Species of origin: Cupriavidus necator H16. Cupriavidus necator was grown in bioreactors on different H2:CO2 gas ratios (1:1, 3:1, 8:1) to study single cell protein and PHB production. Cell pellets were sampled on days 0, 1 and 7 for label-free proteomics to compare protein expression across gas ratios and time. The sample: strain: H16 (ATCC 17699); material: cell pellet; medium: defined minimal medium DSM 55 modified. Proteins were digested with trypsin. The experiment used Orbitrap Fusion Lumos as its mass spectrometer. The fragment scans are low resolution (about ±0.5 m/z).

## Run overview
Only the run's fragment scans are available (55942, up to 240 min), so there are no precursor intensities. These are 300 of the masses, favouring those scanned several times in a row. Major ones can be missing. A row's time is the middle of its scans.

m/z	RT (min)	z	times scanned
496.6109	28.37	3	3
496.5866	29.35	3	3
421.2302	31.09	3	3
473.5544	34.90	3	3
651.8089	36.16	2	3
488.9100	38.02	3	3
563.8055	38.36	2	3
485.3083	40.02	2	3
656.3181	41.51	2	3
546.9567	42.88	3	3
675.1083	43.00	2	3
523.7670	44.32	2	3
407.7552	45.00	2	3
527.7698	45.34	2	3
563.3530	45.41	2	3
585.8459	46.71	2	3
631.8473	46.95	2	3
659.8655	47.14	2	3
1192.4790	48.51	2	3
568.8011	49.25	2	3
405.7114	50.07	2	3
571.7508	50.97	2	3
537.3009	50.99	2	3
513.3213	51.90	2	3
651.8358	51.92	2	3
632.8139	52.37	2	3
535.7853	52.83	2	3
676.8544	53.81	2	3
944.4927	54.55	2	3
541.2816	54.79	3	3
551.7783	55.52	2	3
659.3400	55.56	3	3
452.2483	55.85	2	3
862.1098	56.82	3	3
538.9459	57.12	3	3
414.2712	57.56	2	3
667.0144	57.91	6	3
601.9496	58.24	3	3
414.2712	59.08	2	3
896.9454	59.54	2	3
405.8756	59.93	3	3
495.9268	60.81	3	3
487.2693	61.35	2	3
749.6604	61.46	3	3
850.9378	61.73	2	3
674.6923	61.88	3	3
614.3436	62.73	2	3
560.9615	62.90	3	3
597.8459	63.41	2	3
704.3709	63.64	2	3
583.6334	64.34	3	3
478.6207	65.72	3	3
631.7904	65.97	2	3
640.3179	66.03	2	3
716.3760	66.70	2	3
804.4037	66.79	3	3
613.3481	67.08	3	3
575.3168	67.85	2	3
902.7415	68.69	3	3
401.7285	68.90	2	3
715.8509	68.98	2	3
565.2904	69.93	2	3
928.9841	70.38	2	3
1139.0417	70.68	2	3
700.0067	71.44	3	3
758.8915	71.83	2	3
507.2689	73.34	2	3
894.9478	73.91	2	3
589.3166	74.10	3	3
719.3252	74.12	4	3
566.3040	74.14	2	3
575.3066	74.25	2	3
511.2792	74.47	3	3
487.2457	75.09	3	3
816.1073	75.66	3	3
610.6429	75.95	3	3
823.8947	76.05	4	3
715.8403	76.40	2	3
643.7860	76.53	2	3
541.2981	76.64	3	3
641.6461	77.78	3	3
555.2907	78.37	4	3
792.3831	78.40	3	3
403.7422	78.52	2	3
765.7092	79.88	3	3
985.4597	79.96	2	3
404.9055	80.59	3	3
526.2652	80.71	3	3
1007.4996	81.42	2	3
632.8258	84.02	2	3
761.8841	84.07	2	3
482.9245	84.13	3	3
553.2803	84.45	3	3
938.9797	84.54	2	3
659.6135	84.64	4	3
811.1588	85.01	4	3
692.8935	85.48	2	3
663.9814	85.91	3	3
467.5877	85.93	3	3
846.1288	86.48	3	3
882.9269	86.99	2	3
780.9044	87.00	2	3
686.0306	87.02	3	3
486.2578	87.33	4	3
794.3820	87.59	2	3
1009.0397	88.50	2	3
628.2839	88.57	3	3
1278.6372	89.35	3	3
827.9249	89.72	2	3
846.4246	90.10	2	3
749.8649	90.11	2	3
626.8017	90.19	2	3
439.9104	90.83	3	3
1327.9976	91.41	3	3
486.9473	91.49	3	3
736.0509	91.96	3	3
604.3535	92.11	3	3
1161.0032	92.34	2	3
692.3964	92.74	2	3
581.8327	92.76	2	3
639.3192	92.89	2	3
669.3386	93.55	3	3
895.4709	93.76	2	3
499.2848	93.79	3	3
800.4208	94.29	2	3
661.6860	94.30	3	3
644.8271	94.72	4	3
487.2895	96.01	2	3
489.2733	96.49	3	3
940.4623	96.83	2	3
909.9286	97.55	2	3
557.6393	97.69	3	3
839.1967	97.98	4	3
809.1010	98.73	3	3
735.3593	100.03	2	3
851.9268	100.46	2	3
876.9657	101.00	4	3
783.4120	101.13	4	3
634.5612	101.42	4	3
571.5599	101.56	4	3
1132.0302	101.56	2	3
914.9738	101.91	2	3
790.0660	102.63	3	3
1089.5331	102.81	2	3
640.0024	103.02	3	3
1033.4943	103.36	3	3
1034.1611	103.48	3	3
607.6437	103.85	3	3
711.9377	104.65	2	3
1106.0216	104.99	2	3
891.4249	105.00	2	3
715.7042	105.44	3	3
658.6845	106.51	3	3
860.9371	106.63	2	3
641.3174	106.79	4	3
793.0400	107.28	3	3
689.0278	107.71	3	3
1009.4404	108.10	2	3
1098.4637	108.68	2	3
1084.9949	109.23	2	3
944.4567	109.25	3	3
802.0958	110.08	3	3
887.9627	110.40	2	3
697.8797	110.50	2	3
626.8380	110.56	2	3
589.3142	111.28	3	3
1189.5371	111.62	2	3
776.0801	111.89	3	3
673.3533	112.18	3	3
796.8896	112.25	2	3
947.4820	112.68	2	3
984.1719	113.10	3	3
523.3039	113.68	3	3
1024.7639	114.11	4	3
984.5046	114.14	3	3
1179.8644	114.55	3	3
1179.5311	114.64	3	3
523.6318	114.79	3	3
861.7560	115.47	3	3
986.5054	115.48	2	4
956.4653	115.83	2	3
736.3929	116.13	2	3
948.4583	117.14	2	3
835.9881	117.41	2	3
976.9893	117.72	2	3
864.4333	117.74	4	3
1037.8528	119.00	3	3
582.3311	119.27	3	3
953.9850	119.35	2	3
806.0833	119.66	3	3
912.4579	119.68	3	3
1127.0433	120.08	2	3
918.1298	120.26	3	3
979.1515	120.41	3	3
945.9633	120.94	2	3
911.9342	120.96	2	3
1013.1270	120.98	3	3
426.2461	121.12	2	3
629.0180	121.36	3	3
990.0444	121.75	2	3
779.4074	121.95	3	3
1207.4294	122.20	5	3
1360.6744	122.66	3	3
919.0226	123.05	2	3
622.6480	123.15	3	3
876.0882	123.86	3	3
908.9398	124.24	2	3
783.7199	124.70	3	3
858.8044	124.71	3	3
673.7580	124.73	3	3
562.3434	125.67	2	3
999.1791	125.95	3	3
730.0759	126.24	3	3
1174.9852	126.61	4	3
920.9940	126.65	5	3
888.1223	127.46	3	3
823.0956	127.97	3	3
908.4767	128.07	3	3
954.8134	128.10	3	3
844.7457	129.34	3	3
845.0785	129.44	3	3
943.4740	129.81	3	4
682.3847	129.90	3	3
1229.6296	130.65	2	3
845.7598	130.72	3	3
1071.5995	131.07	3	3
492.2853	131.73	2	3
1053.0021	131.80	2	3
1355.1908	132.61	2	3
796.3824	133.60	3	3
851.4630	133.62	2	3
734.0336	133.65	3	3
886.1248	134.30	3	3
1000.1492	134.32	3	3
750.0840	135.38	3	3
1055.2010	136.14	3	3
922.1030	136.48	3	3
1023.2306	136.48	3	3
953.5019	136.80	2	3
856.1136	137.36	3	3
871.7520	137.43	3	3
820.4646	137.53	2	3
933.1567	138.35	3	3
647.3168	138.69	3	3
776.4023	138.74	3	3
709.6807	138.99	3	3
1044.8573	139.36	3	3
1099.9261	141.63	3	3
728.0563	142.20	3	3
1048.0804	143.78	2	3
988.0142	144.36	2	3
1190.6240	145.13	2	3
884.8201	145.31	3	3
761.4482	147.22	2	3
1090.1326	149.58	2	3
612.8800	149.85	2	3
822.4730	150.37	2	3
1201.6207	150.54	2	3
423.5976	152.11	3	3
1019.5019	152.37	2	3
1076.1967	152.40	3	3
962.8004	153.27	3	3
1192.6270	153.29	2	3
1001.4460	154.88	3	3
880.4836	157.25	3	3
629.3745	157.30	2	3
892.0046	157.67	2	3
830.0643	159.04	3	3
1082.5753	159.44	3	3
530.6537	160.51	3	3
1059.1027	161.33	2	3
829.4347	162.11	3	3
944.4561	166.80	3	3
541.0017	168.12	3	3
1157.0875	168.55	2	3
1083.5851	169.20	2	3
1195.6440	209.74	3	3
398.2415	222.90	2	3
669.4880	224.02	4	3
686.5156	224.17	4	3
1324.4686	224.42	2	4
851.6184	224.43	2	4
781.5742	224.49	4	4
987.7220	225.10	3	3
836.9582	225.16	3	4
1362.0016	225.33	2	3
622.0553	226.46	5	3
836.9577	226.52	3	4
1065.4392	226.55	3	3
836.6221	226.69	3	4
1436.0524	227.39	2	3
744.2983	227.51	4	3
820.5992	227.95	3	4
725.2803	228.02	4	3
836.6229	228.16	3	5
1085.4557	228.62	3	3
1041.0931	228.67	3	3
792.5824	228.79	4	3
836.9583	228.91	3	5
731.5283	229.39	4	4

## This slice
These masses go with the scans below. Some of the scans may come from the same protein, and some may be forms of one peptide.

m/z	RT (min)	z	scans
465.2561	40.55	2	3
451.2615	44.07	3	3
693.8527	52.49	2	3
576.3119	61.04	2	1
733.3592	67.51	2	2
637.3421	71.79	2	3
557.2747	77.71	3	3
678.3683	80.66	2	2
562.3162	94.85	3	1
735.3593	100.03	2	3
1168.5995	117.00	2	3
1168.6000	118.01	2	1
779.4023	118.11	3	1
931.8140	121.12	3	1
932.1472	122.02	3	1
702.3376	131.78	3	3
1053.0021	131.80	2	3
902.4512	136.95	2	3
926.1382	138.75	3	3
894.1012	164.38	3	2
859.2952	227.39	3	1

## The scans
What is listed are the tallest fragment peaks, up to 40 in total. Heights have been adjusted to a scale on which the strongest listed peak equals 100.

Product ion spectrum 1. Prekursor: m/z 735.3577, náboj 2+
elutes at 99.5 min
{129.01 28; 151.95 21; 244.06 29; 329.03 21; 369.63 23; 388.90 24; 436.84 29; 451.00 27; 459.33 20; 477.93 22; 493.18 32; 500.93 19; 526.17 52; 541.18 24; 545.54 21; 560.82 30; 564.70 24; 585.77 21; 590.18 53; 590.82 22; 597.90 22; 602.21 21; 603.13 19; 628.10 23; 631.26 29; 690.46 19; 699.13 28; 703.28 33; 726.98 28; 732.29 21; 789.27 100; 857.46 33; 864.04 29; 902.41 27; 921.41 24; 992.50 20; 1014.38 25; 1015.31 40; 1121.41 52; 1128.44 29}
Ions assigned:
493.18 y4
590.18 y5 +P
703.28 y6 +L
921.41 y8 +AF
992.50 y9 +A
1121.41 y10 +E
129.01 y1-H2O
602.21 b6-H2O
Hits:
  NSFEAAFLPAM(ox)QK, 0.99
Source protein: Adenine deaminase (H16_A1014, Q0KCW5)

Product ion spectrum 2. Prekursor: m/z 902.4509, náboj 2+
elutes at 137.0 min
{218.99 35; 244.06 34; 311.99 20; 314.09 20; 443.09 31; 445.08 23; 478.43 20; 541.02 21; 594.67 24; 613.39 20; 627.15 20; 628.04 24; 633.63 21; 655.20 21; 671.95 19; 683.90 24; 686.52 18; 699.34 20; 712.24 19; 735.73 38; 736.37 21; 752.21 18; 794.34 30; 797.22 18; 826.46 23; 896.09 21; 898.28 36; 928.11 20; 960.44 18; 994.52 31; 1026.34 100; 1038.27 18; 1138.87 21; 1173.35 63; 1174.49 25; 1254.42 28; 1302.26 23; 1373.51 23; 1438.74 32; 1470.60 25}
Ions assigned:
244.06 y2 +PK
794.34 y7
994.52 y9 +SL
1254.42 y11 +PY
628.04 y11++
1438.74 y13 +PS
218.99 b2 +AF
314.09 y3-NH3
445.08 b4-H2O
Hits:
  AFFPSPYSLSQFTSPK, 0.90
Source protein: Protein deglycase HchA (hchA, Q0K1I7)

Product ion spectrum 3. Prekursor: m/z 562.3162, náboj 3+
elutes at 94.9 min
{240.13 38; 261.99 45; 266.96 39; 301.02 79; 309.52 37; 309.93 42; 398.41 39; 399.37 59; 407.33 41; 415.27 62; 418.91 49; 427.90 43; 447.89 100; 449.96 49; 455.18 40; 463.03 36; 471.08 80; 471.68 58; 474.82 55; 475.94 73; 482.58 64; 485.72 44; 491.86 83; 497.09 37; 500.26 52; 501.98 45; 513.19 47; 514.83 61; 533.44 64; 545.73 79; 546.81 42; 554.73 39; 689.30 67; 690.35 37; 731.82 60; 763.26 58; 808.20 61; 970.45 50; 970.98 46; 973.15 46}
Ions assigned:
545.73 y10++
Hits:
  LAARALLEEVQSTGAR, 0.60
  none of these, 0.40
Source protein: Protein deglycase HchA (hchA, Q0K1I7), if the peptide is right

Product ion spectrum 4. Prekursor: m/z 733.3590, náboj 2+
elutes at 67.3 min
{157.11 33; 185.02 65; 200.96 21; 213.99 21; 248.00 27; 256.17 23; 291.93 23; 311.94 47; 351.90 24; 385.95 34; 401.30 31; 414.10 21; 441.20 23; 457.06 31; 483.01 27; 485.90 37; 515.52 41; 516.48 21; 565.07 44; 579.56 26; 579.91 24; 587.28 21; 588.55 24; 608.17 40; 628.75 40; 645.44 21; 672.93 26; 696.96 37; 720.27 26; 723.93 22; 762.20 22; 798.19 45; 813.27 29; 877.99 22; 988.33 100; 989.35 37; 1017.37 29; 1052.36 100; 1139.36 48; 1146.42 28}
Ions assigned:
608.17 y6
1052.36 y10
1139.36 y11 +S
185.02 b2 +AL
256.17 b3 +A
414.10 b5 +AS
157.11 a2
483.01 a6
Hits:
  ALAASPEFAGM(ox)SAAR, 0.90
Source protein: oligopeptidase A (dcp, Q0KBW6)

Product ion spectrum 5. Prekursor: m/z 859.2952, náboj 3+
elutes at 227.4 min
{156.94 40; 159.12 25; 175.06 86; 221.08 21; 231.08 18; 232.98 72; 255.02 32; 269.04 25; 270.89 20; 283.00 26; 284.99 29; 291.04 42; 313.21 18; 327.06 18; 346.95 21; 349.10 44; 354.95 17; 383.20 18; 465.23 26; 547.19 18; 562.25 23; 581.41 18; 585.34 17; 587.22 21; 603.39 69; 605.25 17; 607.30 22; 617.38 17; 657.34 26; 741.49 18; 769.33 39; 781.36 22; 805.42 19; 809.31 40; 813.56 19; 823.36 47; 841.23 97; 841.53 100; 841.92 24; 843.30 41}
Ions assigned: none made
Hits: unassigned

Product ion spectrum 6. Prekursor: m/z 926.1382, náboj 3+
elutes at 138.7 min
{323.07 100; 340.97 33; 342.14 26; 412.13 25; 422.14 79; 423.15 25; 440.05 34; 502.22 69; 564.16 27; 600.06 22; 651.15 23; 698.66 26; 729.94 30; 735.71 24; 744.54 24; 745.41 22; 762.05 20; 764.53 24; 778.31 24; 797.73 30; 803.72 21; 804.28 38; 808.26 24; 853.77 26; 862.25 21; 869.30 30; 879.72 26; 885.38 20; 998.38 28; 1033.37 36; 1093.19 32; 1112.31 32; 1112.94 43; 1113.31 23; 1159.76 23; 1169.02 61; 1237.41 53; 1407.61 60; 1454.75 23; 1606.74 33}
Ions assigned:
502.22 y5
1237.41 y12
1407.61 y14 +GI
1606.74 y17 +GAA
804.28 y17++
998.38 y21++
1033.37 y22++ +A
1112.94 y24++ +GT
1169.02 y25++ +I
340.97 b4
440.05 b5 +V
323.07 b4-H2O
422.14 b5-H2O
869.30 b20-H2O++
412.13 a5
423.15 b5-H2O 13C
Hits:
  (pyro)-QGATVIGTATSEAGAAGITDYLGADGLKGK, 0.90
Source protein: 3-oxoacyl-[acyl-carrier-protein] reductase (fabG, Q0K8M1)

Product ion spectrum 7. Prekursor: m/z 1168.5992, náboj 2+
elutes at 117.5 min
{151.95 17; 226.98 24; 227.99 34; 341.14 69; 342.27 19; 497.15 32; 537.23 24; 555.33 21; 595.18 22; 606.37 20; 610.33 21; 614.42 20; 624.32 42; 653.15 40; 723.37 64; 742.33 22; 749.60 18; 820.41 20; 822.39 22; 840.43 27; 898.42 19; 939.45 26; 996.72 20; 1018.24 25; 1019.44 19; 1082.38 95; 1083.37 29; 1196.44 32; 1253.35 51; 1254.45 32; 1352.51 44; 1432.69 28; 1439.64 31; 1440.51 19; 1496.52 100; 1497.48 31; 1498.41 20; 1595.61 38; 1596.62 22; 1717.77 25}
Ions assigned:
653.15 y6
1082.38 y10
1196.44 y11 +N
1253.35 y12 +G
1352.51 y13 +V
1439.64 y14 +S
1496.52 y15 +G
1595.61 y16 +V
226.98 b2 +II
341.14 b3 +N
555.33 b5 +IT
840.43 b8 +SVV
537.23 b5-H2O
624.32 b6-H2O
723.37 b7-H2O
822.39 b8-H2O
1083.37 y10 13C
1254.45 y12 13C
1440.51 y14 13C
1497.48 y15 13C
1596.62 y16 13C
Hits:
  IINITSVVGSVGNPGQM(ox)NYSAAK, 0.99
Source protein: 3-oxoacyl-[acyl-carrier-protein] reductase (fabG, Q0K8M1)

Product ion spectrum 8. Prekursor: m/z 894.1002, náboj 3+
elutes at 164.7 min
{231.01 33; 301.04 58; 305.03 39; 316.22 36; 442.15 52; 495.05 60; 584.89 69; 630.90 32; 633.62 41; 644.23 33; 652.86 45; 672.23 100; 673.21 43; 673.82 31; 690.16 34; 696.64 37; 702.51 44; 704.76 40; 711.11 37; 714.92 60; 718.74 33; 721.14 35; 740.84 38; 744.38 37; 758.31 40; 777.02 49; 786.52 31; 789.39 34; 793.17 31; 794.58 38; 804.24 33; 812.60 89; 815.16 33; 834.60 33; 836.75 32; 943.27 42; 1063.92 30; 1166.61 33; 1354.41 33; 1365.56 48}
Ions assigned:
442.15 y4
672.23 y6 +TE
943.27 y9 +EAA
812.60 b16++
673.21 y6 13C
Hits:
  AEDPATPADWSNAVQALEAATEPLGR, 0.60
  none of these, 0.40
Source protein: oligopeptidase A (dcp, Q0KBW6), if the peptide is right

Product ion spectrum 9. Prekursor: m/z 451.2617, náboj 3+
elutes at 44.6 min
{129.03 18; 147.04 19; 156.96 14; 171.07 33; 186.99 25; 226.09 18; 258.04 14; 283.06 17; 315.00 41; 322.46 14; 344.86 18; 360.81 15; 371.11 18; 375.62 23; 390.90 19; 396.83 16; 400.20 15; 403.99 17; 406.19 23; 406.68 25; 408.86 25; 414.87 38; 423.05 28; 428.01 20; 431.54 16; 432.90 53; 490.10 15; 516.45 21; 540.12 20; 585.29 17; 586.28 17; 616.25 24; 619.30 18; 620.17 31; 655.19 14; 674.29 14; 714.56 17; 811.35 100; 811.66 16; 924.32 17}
Ions assigned:
400.20 y3 +KPR
585.29 y5 +GK
811.35 y7 +PE
406.68 y7++
924.32 y8 +L
620.17 y12++
171.07 b2 +LG
428.01 b5 +GAE
156.96 y1-H2O
Hits:
  LGGAELPEGKKPR, 0.98
Source protein: oligopeptidase A (dcp, Q0KBW6)

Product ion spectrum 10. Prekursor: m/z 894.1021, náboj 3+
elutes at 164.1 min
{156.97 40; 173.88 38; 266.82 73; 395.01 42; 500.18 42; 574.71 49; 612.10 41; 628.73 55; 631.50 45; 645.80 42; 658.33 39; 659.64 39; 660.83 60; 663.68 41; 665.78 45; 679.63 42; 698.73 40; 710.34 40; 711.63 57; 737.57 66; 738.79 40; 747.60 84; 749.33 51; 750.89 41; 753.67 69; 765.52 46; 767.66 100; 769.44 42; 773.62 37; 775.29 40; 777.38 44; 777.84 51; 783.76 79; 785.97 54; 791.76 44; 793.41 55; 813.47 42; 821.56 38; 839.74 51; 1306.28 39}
Ions assigned:
663.68 b13++
777.84 b15++ +VQ
Hits:
  AEDPATPADWSNAVQALEAATEPLGR, 0.60
  none of these, 0.40
Source protein: oligopeptidase A (dcp, Q0KBW6), if the peptide is right

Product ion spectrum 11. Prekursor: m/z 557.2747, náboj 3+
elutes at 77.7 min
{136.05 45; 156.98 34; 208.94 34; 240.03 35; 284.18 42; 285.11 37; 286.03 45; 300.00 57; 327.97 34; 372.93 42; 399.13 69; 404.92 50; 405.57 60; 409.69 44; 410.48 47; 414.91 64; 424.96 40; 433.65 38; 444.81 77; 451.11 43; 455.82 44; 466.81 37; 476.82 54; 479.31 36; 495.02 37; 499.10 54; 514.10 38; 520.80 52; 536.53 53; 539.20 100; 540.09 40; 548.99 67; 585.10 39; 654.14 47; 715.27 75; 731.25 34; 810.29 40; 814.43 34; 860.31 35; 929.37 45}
Ions assigned:
810.29 y7
405.57 y7++
731.25 y12++
451.11 b4
860.31 b7 +FFD
479.31 b8++ +P
Hits:
  HAEIFFDPQTHTAR, 0.99
Source protein: Adenine deaminase (H16_A1014, Q0KCW5)

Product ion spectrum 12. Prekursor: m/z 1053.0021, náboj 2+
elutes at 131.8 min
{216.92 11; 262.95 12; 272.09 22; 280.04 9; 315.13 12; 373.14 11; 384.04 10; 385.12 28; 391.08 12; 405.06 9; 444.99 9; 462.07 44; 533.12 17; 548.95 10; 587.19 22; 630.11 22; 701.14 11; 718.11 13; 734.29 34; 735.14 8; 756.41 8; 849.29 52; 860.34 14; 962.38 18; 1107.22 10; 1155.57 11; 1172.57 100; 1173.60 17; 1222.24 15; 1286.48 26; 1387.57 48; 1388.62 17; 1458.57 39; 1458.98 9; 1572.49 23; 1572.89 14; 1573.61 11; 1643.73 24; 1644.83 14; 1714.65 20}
Ions assigned:
272.09 y2 +PR
385.12 y3 +L
587.19 y5 +SD
734.29 y6 +F
849.29 y7 +D
962.38 y8 +L
1172.57 y10 +PL
1286.48 y11 +N
1387.57 y12 +T
1458.57 y13 +A
1572.89 y14 +N
1643.73 y15 +A
1714.65 y16 +A
262.95 b2 +M(ox)D
391.08 b3 +Q
462.07 b4 +A
533.12 b5 +A
718.11 b7 +NA
1155.57 y10-NH3
373.14 b3-H2O
444.99 b4-NH3
630.11 b6-NH3
701.14 b7-NH3
735.14 y6 13C
1173.60 y10 13C
1388.62 y12 13C
1644.83 y15 13C
Hits:
  M(ox)DQAANATNPLLDFSDLPR, 0.99
Source protein: oligopeptidase A (dcp, Q0KBW6)

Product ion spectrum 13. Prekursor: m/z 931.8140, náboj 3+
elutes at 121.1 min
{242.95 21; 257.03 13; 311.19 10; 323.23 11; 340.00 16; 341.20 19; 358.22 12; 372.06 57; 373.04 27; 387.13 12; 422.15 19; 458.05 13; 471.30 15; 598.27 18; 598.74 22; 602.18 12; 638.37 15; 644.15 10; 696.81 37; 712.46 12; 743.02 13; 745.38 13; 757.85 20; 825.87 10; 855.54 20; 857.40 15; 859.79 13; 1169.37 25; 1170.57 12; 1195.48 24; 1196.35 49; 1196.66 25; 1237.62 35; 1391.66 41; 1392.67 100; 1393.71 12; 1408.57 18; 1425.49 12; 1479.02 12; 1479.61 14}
Relative to scan 6, the neutral mass is about 17.03 Da heavier. Shared peaks include scan 6's y12 and y25++. Moved by the same mass: that scan's b4 to 358.22.
Ions assigned:
745.38 y8
1237.62 y12
1479.02 y15 +AGI
1169.37 y25++
257.03 b3 +QGA
358.22 b4 +T
341.20 b4-NH3
Hits:
  QGATVIGTATSEAGAAGITDYLGADGLKGK, 0.60
  none of these, 0.40
Source protein: 3-oxoacyl-[acyl-carrier-protein] reductase (fabG, Q0K8M1), if the peptide is right

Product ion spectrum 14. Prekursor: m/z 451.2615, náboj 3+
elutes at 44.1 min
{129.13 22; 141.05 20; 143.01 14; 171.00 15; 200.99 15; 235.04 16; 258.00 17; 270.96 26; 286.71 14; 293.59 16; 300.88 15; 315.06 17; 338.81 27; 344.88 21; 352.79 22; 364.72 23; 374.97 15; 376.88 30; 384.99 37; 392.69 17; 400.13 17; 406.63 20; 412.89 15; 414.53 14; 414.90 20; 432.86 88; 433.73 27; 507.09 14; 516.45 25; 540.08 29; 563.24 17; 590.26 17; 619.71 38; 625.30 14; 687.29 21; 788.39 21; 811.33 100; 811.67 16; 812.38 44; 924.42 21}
Same precursor as scan 9. Shared peaks include scan 9's b2, y3, y7, y7++, y8 and y12++.
Ions assigned:
400.13 y3 +KPR
811.33 y7
406.63 y7++
924.42 y8 +L
563.24 y10++ +AE
619.71 y12++ +GG
171.00 b2 +LG
412.89 b9++
143.01 a2
Hits:
  LGGAELPEGKKPR, 0.99
Source protein: oligopeptidase A (dcp, Q0KBW6)

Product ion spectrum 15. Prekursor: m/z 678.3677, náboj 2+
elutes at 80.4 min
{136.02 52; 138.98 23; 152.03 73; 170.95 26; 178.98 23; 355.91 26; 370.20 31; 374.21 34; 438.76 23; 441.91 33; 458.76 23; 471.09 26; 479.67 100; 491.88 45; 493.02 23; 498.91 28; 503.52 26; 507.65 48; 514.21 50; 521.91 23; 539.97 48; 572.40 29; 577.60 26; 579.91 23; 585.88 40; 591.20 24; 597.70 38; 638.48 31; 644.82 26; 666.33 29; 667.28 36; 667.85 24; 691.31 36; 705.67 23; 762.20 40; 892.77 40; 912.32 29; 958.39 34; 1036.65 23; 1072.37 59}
Ions assigned:
374.21 y3 +AQR
762.20 y7
958.39 y9 +PV
479.67 y9++
1072.37 y11 +GG
170.95 b2 +GI
Hits:
  GILGGPVSDSVAQR, 0.90
Source protein: SCP2 domain-containing protein (H16_A0447, Q0KEH4)

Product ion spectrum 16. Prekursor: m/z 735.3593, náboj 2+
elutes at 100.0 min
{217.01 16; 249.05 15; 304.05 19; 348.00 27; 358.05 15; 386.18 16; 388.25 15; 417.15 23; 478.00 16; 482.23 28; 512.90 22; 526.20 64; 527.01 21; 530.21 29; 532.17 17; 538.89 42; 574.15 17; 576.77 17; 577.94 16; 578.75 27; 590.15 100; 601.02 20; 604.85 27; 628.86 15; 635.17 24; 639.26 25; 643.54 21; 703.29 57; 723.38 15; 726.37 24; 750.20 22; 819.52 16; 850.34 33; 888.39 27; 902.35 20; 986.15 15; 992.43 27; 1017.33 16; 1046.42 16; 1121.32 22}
The same precursor as scan 1. Shared peaks include scan 1's y5, y6 and y9.
Ions assigned:
590.15 y5
703.29 y6 +L
850.34 y7 +F
992.43 y9 +AA
478.00 b4
532.17 b5-NH3
750.20 b7-NH3
726.37 p-H2O++
Hits:
  NSFEAAFLPAM(ox)QK, 0.99
Source protein: Adenine deaminase (H16_A1014, Q0KCW5)

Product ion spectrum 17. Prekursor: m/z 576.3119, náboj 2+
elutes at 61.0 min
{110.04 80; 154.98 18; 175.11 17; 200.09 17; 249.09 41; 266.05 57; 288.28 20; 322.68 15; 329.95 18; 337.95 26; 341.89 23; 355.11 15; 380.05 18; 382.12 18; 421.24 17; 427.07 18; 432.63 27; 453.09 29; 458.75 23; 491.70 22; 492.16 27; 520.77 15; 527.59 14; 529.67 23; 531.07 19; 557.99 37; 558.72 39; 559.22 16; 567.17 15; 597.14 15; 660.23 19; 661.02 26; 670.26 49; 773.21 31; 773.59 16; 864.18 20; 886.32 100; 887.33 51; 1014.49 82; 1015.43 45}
Ions assigned:
175.11 y1 +R
288.28 y2 +L
531.07 y4 +NE
660.23 y5 +E
773.21 y6 +I
886.32 y7 +L
1014.49 y8 +Q
266.05 b2 +HQ
492.16 b4 +LI
864.18 b7 +ENE
432.63 b7++
249.09 b2-NH3
567.17 p-H2O++
887.33 y7 13C
1015.43 y8 13C
Hits:
  HQLIENELR, 0.99
Source protein: oligopeptidase A (dcp, Q0KBW6)

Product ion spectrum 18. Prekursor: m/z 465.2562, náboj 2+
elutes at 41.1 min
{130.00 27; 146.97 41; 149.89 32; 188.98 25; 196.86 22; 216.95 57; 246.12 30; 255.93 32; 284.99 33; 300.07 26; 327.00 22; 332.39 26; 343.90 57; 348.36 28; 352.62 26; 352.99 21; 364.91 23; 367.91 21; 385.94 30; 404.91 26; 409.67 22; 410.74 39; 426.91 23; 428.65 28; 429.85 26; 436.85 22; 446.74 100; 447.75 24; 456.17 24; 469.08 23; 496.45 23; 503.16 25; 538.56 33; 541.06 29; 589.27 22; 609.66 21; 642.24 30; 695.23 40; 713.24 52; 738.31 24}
Ions assigned:
541.06 y5
642.24 y6 +T
713.24 y7 +A
216.95 b2 +SE
188.98 a2
456.17 p-H2O++
Hits:
  SEATGVPLR, 0.90
Source protein: Tyrosine--tRNA ligase (tyrS, Q0KED1)

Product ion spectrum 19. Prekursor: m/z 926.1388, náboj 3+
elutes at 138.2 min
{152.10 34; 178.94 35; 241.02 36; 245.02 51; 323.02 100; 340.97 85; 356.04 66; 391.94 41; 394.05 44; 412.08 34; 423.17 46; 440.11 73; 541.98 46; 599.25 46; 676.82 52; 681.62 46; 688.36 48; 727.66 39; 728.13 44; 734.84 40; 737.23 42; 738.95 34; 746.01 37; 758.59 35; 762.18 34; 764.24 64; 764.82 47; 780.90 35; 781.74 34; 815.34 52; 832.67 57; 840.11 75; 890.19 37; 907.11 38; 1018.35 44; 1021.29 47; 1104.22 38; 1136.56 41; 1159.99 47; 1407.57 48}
The same precursor as scan 6. Shared peaks include scan 6's b4, b5 and y14.
Ions assigned:
688.36 y7
1021.29 y10 +YLG
1136.56 y11 +D
1407.57 y14 +GIT
340.97 b4
440.11 b5 +V
323.02 b4-H2O
Hits:
  (pyro)-QGATVIGTATSEAGAAGITDYLGADGLKGK, 0.60
  none of these, 0.40
Source protein: 3-oxoacyl-[acyl-carrier-protein] reductase (fabG, Q0K8M1), if the peptide is right

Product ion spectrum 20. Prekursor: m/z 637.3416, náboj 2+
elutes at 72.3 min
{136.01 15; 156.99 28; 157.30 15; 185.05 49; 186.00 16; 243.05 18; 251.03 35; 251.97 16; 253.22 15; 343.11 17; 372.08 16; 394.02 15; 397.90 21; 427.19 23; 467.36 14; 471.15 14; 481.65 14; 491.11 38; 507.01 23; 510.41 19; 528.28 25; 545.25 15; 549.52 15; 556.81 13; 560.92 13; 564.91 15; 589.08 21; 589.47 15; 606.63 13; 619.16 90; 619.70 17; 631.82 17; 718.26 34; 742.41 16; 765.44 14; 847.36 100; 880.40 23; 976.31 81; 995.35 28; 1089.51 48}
Ions assigned:
491.11 y5
619.16 y6 +Q
718.26 y7 +V
847.36 y8 +E
976.31 y9 +E
1089.51 y10 +L
545.25 y10++
185.05 b2 +AL
427.19 b4 +LE
765.44 b7-H2O
528.28 a5
156.99 a2 or y1-H2O
Hits:
  ALLEEVQSTGAR, 0.99
Source protein: Protein deglycase HchA (hchA, Q0K1I7)

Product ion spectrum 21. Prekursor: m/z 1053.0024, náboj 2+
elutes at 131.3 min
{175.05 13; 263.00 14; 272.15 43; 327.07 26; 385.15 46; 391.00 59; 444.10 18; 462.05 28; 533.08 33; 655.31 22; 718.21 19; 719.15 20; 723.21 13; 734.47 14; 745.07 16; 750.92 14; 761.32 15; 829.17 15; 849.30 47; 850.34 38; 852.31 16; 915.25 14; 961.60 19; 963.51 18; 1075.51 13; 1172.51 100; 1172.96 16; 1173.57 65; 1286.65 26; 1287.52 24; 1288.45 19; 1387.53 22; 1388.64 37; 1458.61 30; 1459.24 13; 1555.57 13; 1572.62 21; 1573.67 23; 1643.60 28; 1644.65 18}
The same precursor as scan 12. Shared peaks include that scan's y6, y7, y10, y11, y12, y13, y14 and y15.
Ions assigned:
175.05 y1 +R
272.15 y2 +P
385.15 y3 +L
734.47 y6 +FSD
849.30 y7 +D
1075.51 y9 +LL
1172.51 y10 +P
1286.65 y11 +N
1387.53 y12 +T
1458.61 y13 +A
1572.62 y14 +N
1643.60 y15 +A
263.00 b2 +M(ox)D
391.00 b3 +Q
462.05 b4 +A
533.08 b5 +A
718.21 b7 +NA
1555.57 y14-NH3
444.10 b4-H2O
915.25 b9-H2O
1287.52 y11 13C
1573.67 y14 13C
1644.65 y15 13C
Hits:
  M(ox)DQAANATNPLLDFSDLPR, 0.99
Source protein: oligopeptidase A (dcp, Q0KBW6)

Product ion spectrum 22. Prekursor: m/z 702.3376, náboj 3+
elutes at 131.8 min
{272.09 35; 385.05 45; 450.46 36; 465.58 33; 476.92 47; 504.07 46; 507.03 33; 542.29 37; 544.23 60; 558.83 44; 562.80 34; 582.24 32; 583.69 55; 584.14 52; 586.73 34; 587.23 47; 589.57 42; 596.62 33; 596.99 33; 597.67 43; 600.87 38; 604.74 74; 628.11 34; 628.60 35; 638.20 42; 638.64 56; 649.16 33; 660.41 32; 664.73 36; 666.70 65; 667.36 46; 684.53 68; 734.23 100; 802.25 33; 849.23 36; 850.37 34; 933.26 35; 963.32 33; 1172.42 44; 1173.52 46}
The same neutral mass as scan 21, in a different charge state and at about the same time. Shared peaks include that scan's y2, y3, y6, y7 and y10.
Ions assigned:
272.09 y2 +PR
385.05 y3 +L
587.23 y5 +SD
734.23 y6 +F
849.23 y7 +D
1172.42 y10 +PLL
586.73 y10++
933.26 b9
628.60 b12++ +PLL
Hits:
  M(ox)DQAANATNPLLDFSDLPR, 0.90
Source protein: oligopeptidase A (dcp, Q0KBW6)

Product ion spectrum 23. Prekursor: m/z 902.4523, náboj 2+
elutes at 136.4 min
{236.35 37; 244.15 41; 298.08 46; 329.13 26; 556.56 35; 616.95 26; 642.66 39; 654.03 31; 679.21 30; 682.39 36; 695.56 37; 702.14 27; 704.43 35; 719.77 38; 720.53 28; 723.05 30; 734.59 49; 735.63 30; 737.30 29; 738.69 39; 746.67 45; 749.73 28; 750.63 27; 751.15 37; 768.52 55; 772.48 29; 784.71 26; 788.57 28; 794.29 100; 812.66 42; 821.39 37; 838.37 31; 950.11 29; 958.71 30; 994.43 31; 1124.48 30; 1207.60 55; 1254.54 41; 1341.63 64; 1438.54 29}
Same precursor as scan 2. Shared peaks include that scan's y2, y7, y9, y11 and y13.
Ions assigned:
244.15 y2 +PK
794.29 y7
994.43 y9 +SL
1254.54 y11 +PY
1341.63 y12 +S
1438.54 y13 +P
719.77 y13++
Hits:
  AFFPSPYSLSQFTSPK, 0.90
Source protein: Protein deglycase HchA (hchA, Q0K1I7)

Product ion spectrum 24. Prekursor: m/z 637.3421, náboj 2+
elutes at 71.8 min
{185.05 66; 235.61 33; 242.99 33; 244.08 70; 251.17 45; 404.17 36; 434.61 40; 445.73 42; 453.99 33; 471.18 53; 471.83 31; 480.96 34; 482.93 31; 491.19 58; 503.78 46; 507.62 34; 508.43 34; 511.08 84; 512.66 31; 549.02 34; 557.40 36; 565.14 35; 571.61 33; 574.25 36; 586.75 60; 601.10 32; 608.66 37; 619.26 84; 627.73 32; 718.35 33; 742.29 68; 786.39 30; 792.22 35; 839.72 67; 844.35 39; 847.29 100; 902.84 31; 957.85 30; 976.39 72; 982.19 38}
The same precursor as scan 20. Recurring here: scan 20's b2, y5, y6, y7, y8 and y9.
Ions assigned:
404.17 y4
491.19 y5 +S
619.26 y6 +Q
718.35 y7 +V
847.29 y8 +E
976.39 y9 +E
185.05 b2 +AL
Hits:
  ALLEEVQSTGAR, 0.99
Source protein: Protein deglycase HchA (hchA, Q0K1I7)

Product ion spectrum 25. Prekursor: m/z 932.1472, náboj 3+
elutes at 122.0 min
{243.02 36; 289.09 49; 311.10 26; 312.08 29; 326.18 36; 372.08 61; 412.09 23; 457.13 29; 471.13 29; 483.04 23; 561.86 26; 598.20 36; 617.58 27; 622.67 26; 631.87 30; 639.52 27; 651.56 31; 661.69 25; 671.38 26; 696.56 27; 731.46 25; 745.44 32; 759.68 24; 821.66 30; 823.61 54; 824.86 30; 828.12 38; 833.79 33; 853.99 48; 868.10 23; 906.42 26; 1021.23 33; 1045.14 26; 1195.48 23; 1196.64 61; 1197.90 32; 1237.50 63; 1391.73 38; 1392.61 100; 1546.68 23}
Ions assigned:
745.44 y8
1021.23 y10 +YL
1237.50 y12 +TD
631.87 y20+++
457.13 b5
622.67 b14++
671.38 y7-NH3
Hits:
  QGATVIGTATSEAGAAGITDYLGADGLKGK picked at isotope +1, 0.40
  none of these, 0.60
Source protein: 3-oxoacyl-[acyl-carrier-protein] reductase (fabG, Q0K8M1), if the peptide is right

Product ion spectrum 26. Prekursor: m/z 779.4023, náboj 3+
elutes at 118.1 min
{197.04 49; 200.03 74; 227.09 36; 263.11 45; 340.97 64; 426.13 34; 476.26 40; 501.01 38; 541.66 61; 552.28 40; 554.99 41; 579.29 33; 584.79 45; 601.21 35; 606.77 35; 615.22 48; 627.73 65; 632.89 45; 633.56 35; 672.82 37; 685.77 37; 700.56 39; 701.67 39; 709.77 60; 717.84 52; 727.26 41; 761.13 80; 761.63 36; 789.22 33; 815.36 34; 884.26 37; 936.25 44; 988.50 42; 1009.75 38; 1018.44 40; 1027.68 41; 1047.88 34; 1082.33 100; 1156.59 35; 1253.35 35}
The same neutral mass as scan 7, in a different charge state. The peaks in common include that scan's b2, b3, b5, y10 and y12.
Ions assigned:
1082.33 y10
1253.35 y12 +GN
227.09 b2 +II
340.97 b3 +N
554.99 b5 +IT
200.03 y2-H2O
627.73 b13++ or y12++
Hits:
  IINITSVVGSVGNPGQM(ox)NYSAAK, 0.60
  none of these, 0.40
Source protein: 3-oxoacyl-[acyl-carrier-protein] reductase (fabG, Q0K8M1), if the peptide is right

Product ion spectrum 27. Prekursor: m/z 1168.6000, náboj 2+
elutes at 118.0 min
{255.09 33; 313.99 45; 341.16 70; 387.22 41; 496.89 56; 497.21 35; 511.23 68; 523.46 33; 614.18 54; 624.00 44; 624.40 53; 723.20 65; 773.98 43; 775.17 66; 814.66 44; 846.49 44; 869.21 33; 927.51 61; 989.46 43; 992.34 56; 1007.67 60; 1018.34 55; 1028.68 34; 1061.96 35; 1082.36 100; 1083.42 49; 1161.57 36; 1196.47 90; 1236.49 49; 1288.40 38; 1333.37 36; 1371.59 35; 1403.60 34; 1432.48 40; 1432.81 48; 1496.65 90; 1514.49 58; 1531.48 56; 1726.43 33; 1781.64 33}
Same precursor as scan 7. Recurring here: that scan's b3, y10, y11 and y15.
Ions assigned:
1082.36 y10
1196.47 y11 +N
1496.65 y15
1781.64 y18 +SVV
341.16 b3 +IIN
624.40 b6-H2O
1083.42 y10 13C
Hits:
  IINITSVVGSVGNPGQM(ox)NYSAAK, 0.90
Source protein: 3-oxoacyl-[acyl-carrier-protein] reductase (fabG, Q0K8M1)

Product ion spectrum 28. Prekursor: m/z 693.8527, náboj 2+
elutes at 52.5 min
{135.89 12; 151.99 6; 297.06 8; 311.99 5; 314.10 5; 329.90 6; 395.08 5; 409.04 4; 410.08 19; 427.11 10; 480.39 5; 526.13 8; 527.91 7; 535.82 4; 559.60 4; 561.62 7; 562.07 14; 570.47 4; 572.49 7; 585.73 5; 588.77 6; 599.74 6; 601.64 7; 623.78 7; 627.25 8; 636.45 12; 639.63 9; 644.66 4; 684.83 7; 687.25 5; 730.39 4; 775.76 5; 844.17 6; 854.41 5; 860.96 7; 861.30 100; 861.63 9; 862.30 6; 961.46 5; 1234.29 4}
Ions assigned:
861.30 y8
314.10 b3 +QAN
427.11 b4 +L
526.13 b5 +V
844.17 y8-NH3
297.06 b3-NH3
409.04 b4-H2O
410.08 b4-NH3
684.83 p-H2O++
Hits:
  QANLVPSTSEANR, 0.90
Source protein: Tyrosine--tRNA ligase (tyrS, Q0KED1)

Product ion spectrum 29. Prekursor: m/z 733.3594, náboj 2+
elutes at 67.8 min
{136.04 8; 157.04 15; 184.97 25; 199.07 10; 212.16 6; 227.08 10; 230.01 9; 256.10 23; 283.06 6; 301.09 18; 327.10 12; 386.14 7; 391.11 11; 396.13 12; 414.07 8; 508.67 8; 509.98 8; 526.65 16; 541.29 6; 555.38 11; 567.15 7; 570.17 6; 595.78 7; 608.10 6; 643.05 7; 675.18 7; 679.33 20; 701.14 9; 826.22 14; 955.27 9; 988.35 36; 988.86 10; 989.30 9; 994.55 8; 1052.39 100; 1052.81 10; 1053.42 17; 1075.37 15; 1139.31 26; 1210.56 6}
Same precursor as scan 4. Recurring here: that scan's b2, b3, b5, y6, y10 and y11.
Ions assigned:
608.10 y6
679.33 y7 +A
826.22 y8 +F
955.27 y9 +E
1052.39 y10 +P
526.65 y10++
1139.31 y11 +S
570.17 y11++
1210.56 y12 +A
184.97 b2 +AL
256.10 b3 +A
327.10 b4 +A
414.07 b5 +S
396.13 b5-H2O
157.04 a2 or y1-H2O
Hits:
  ALAASPEFAGM(ox)SAAR, 0.99
Source protein: oligopeptidase A (dcp, Q0KBW6)

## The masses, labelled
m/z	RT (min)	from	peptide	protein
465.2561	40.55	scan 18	SEATGVPLR	tyrS
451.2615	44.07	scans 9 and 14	LGGAELPEGKKPR	dcp
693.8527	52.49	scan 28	QANLVPSTSEANR	tyrS
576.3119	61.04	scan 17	HQLIENELR	dcp
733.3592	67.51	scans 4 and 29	ALAASPEFAGM(ox)SAAR	dcp
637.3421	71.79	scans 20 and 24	ALLEEVQSTGAR	hchA
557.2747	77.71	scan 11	HAEIFFDPQTHTAR	H16_A1014
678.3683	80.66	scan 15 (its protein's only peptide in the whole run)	GILGGPVSDSVAQR	SCP2 domain-containing protein (Q0KEH4) (rests on one peptide)
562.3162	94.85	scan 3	LAARALLEEVQSTGAR (uncertain)	hchA, if the peptide is right
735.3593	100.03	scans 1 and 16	NSFEAAFLPAM(ox)QK	H16_A1014
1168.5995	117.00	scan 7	IINITSVVGSVGNPGQM(ox)NYSAAK	fabG
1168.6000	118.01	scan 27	IINITSVVGSVGNPGQM(ox)NYSAAK	fabG
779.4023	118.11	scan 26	IINITSVVGSVGNPGQM(ox)NYSAAK (uncertain)	fabG, if the peptide is right
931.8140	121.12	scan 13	QGATVIGTATSEAGAAGITDYLGADGLKGK (uncertain)	fabG, if the peptide is right
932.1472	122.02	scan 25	QGATVIGTATSEAGAAGITDYLGADGLKGK picked at isotope +1 (only a guess)	fabG, if the peptide is right
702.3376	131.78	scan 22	M(ox)DQAANATNPLLDFSDLPR	dcp
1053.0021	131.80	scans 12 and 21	M(ox)DQAANATNPLLDFSDLPR	dcp
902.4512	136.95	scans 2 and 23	AFFPSPYSLSQFTSPK	hchA
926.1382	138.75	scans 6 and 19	(pyro)-QGATVIGTATSEAGAAGITDYLGADGLKGK	fabG
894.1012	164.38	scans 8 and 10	AEDPATPADWSNAVQALEAATEPLGR (uncertain)	dcp, if the peptide is right
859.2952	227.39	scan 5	not assigned	-

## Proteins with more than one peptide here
- Scans 1, 11 and 16: 2 peptides of Adenine deaminase (H16_A1014, Q0KCW5). These scans cover residues 98-111 and 314-326 of its 351 residues.
- Scans 2, 20, 23 and 24: 2 peptides of Protein deglycase HchA (hchA, Q0K1I7). These scans cover residues 19-34 and 282-293 of its 293 residues. Scan 3 may belong here too.
- Scans 4, 9, 12, 14, 17, 21, 22 and 29: 4 peptides of oligopeptidase A (dcp, Q0KBW6). These scans cover residues 1-19, 118-141 and 145-157 of its 694 residues. Scans 8 and 10 may belong here too.
- Scans 6, 7 and 27: 2 peptides of 3-oxoacyl-[acyl-carrier-protein] reductase (fabG, Q0K8M1). These scans cover residues 30-59 and 138-160 of its 249 residues. Scans 13, 19, 25 and 26 may belong here too.
- Scans 18 and 28: 2 peptides of Tyrosine--tRNA ligase (tyrS, Q0KED1). These scans cover residues 45-53 and 360-372 of its 413 residues.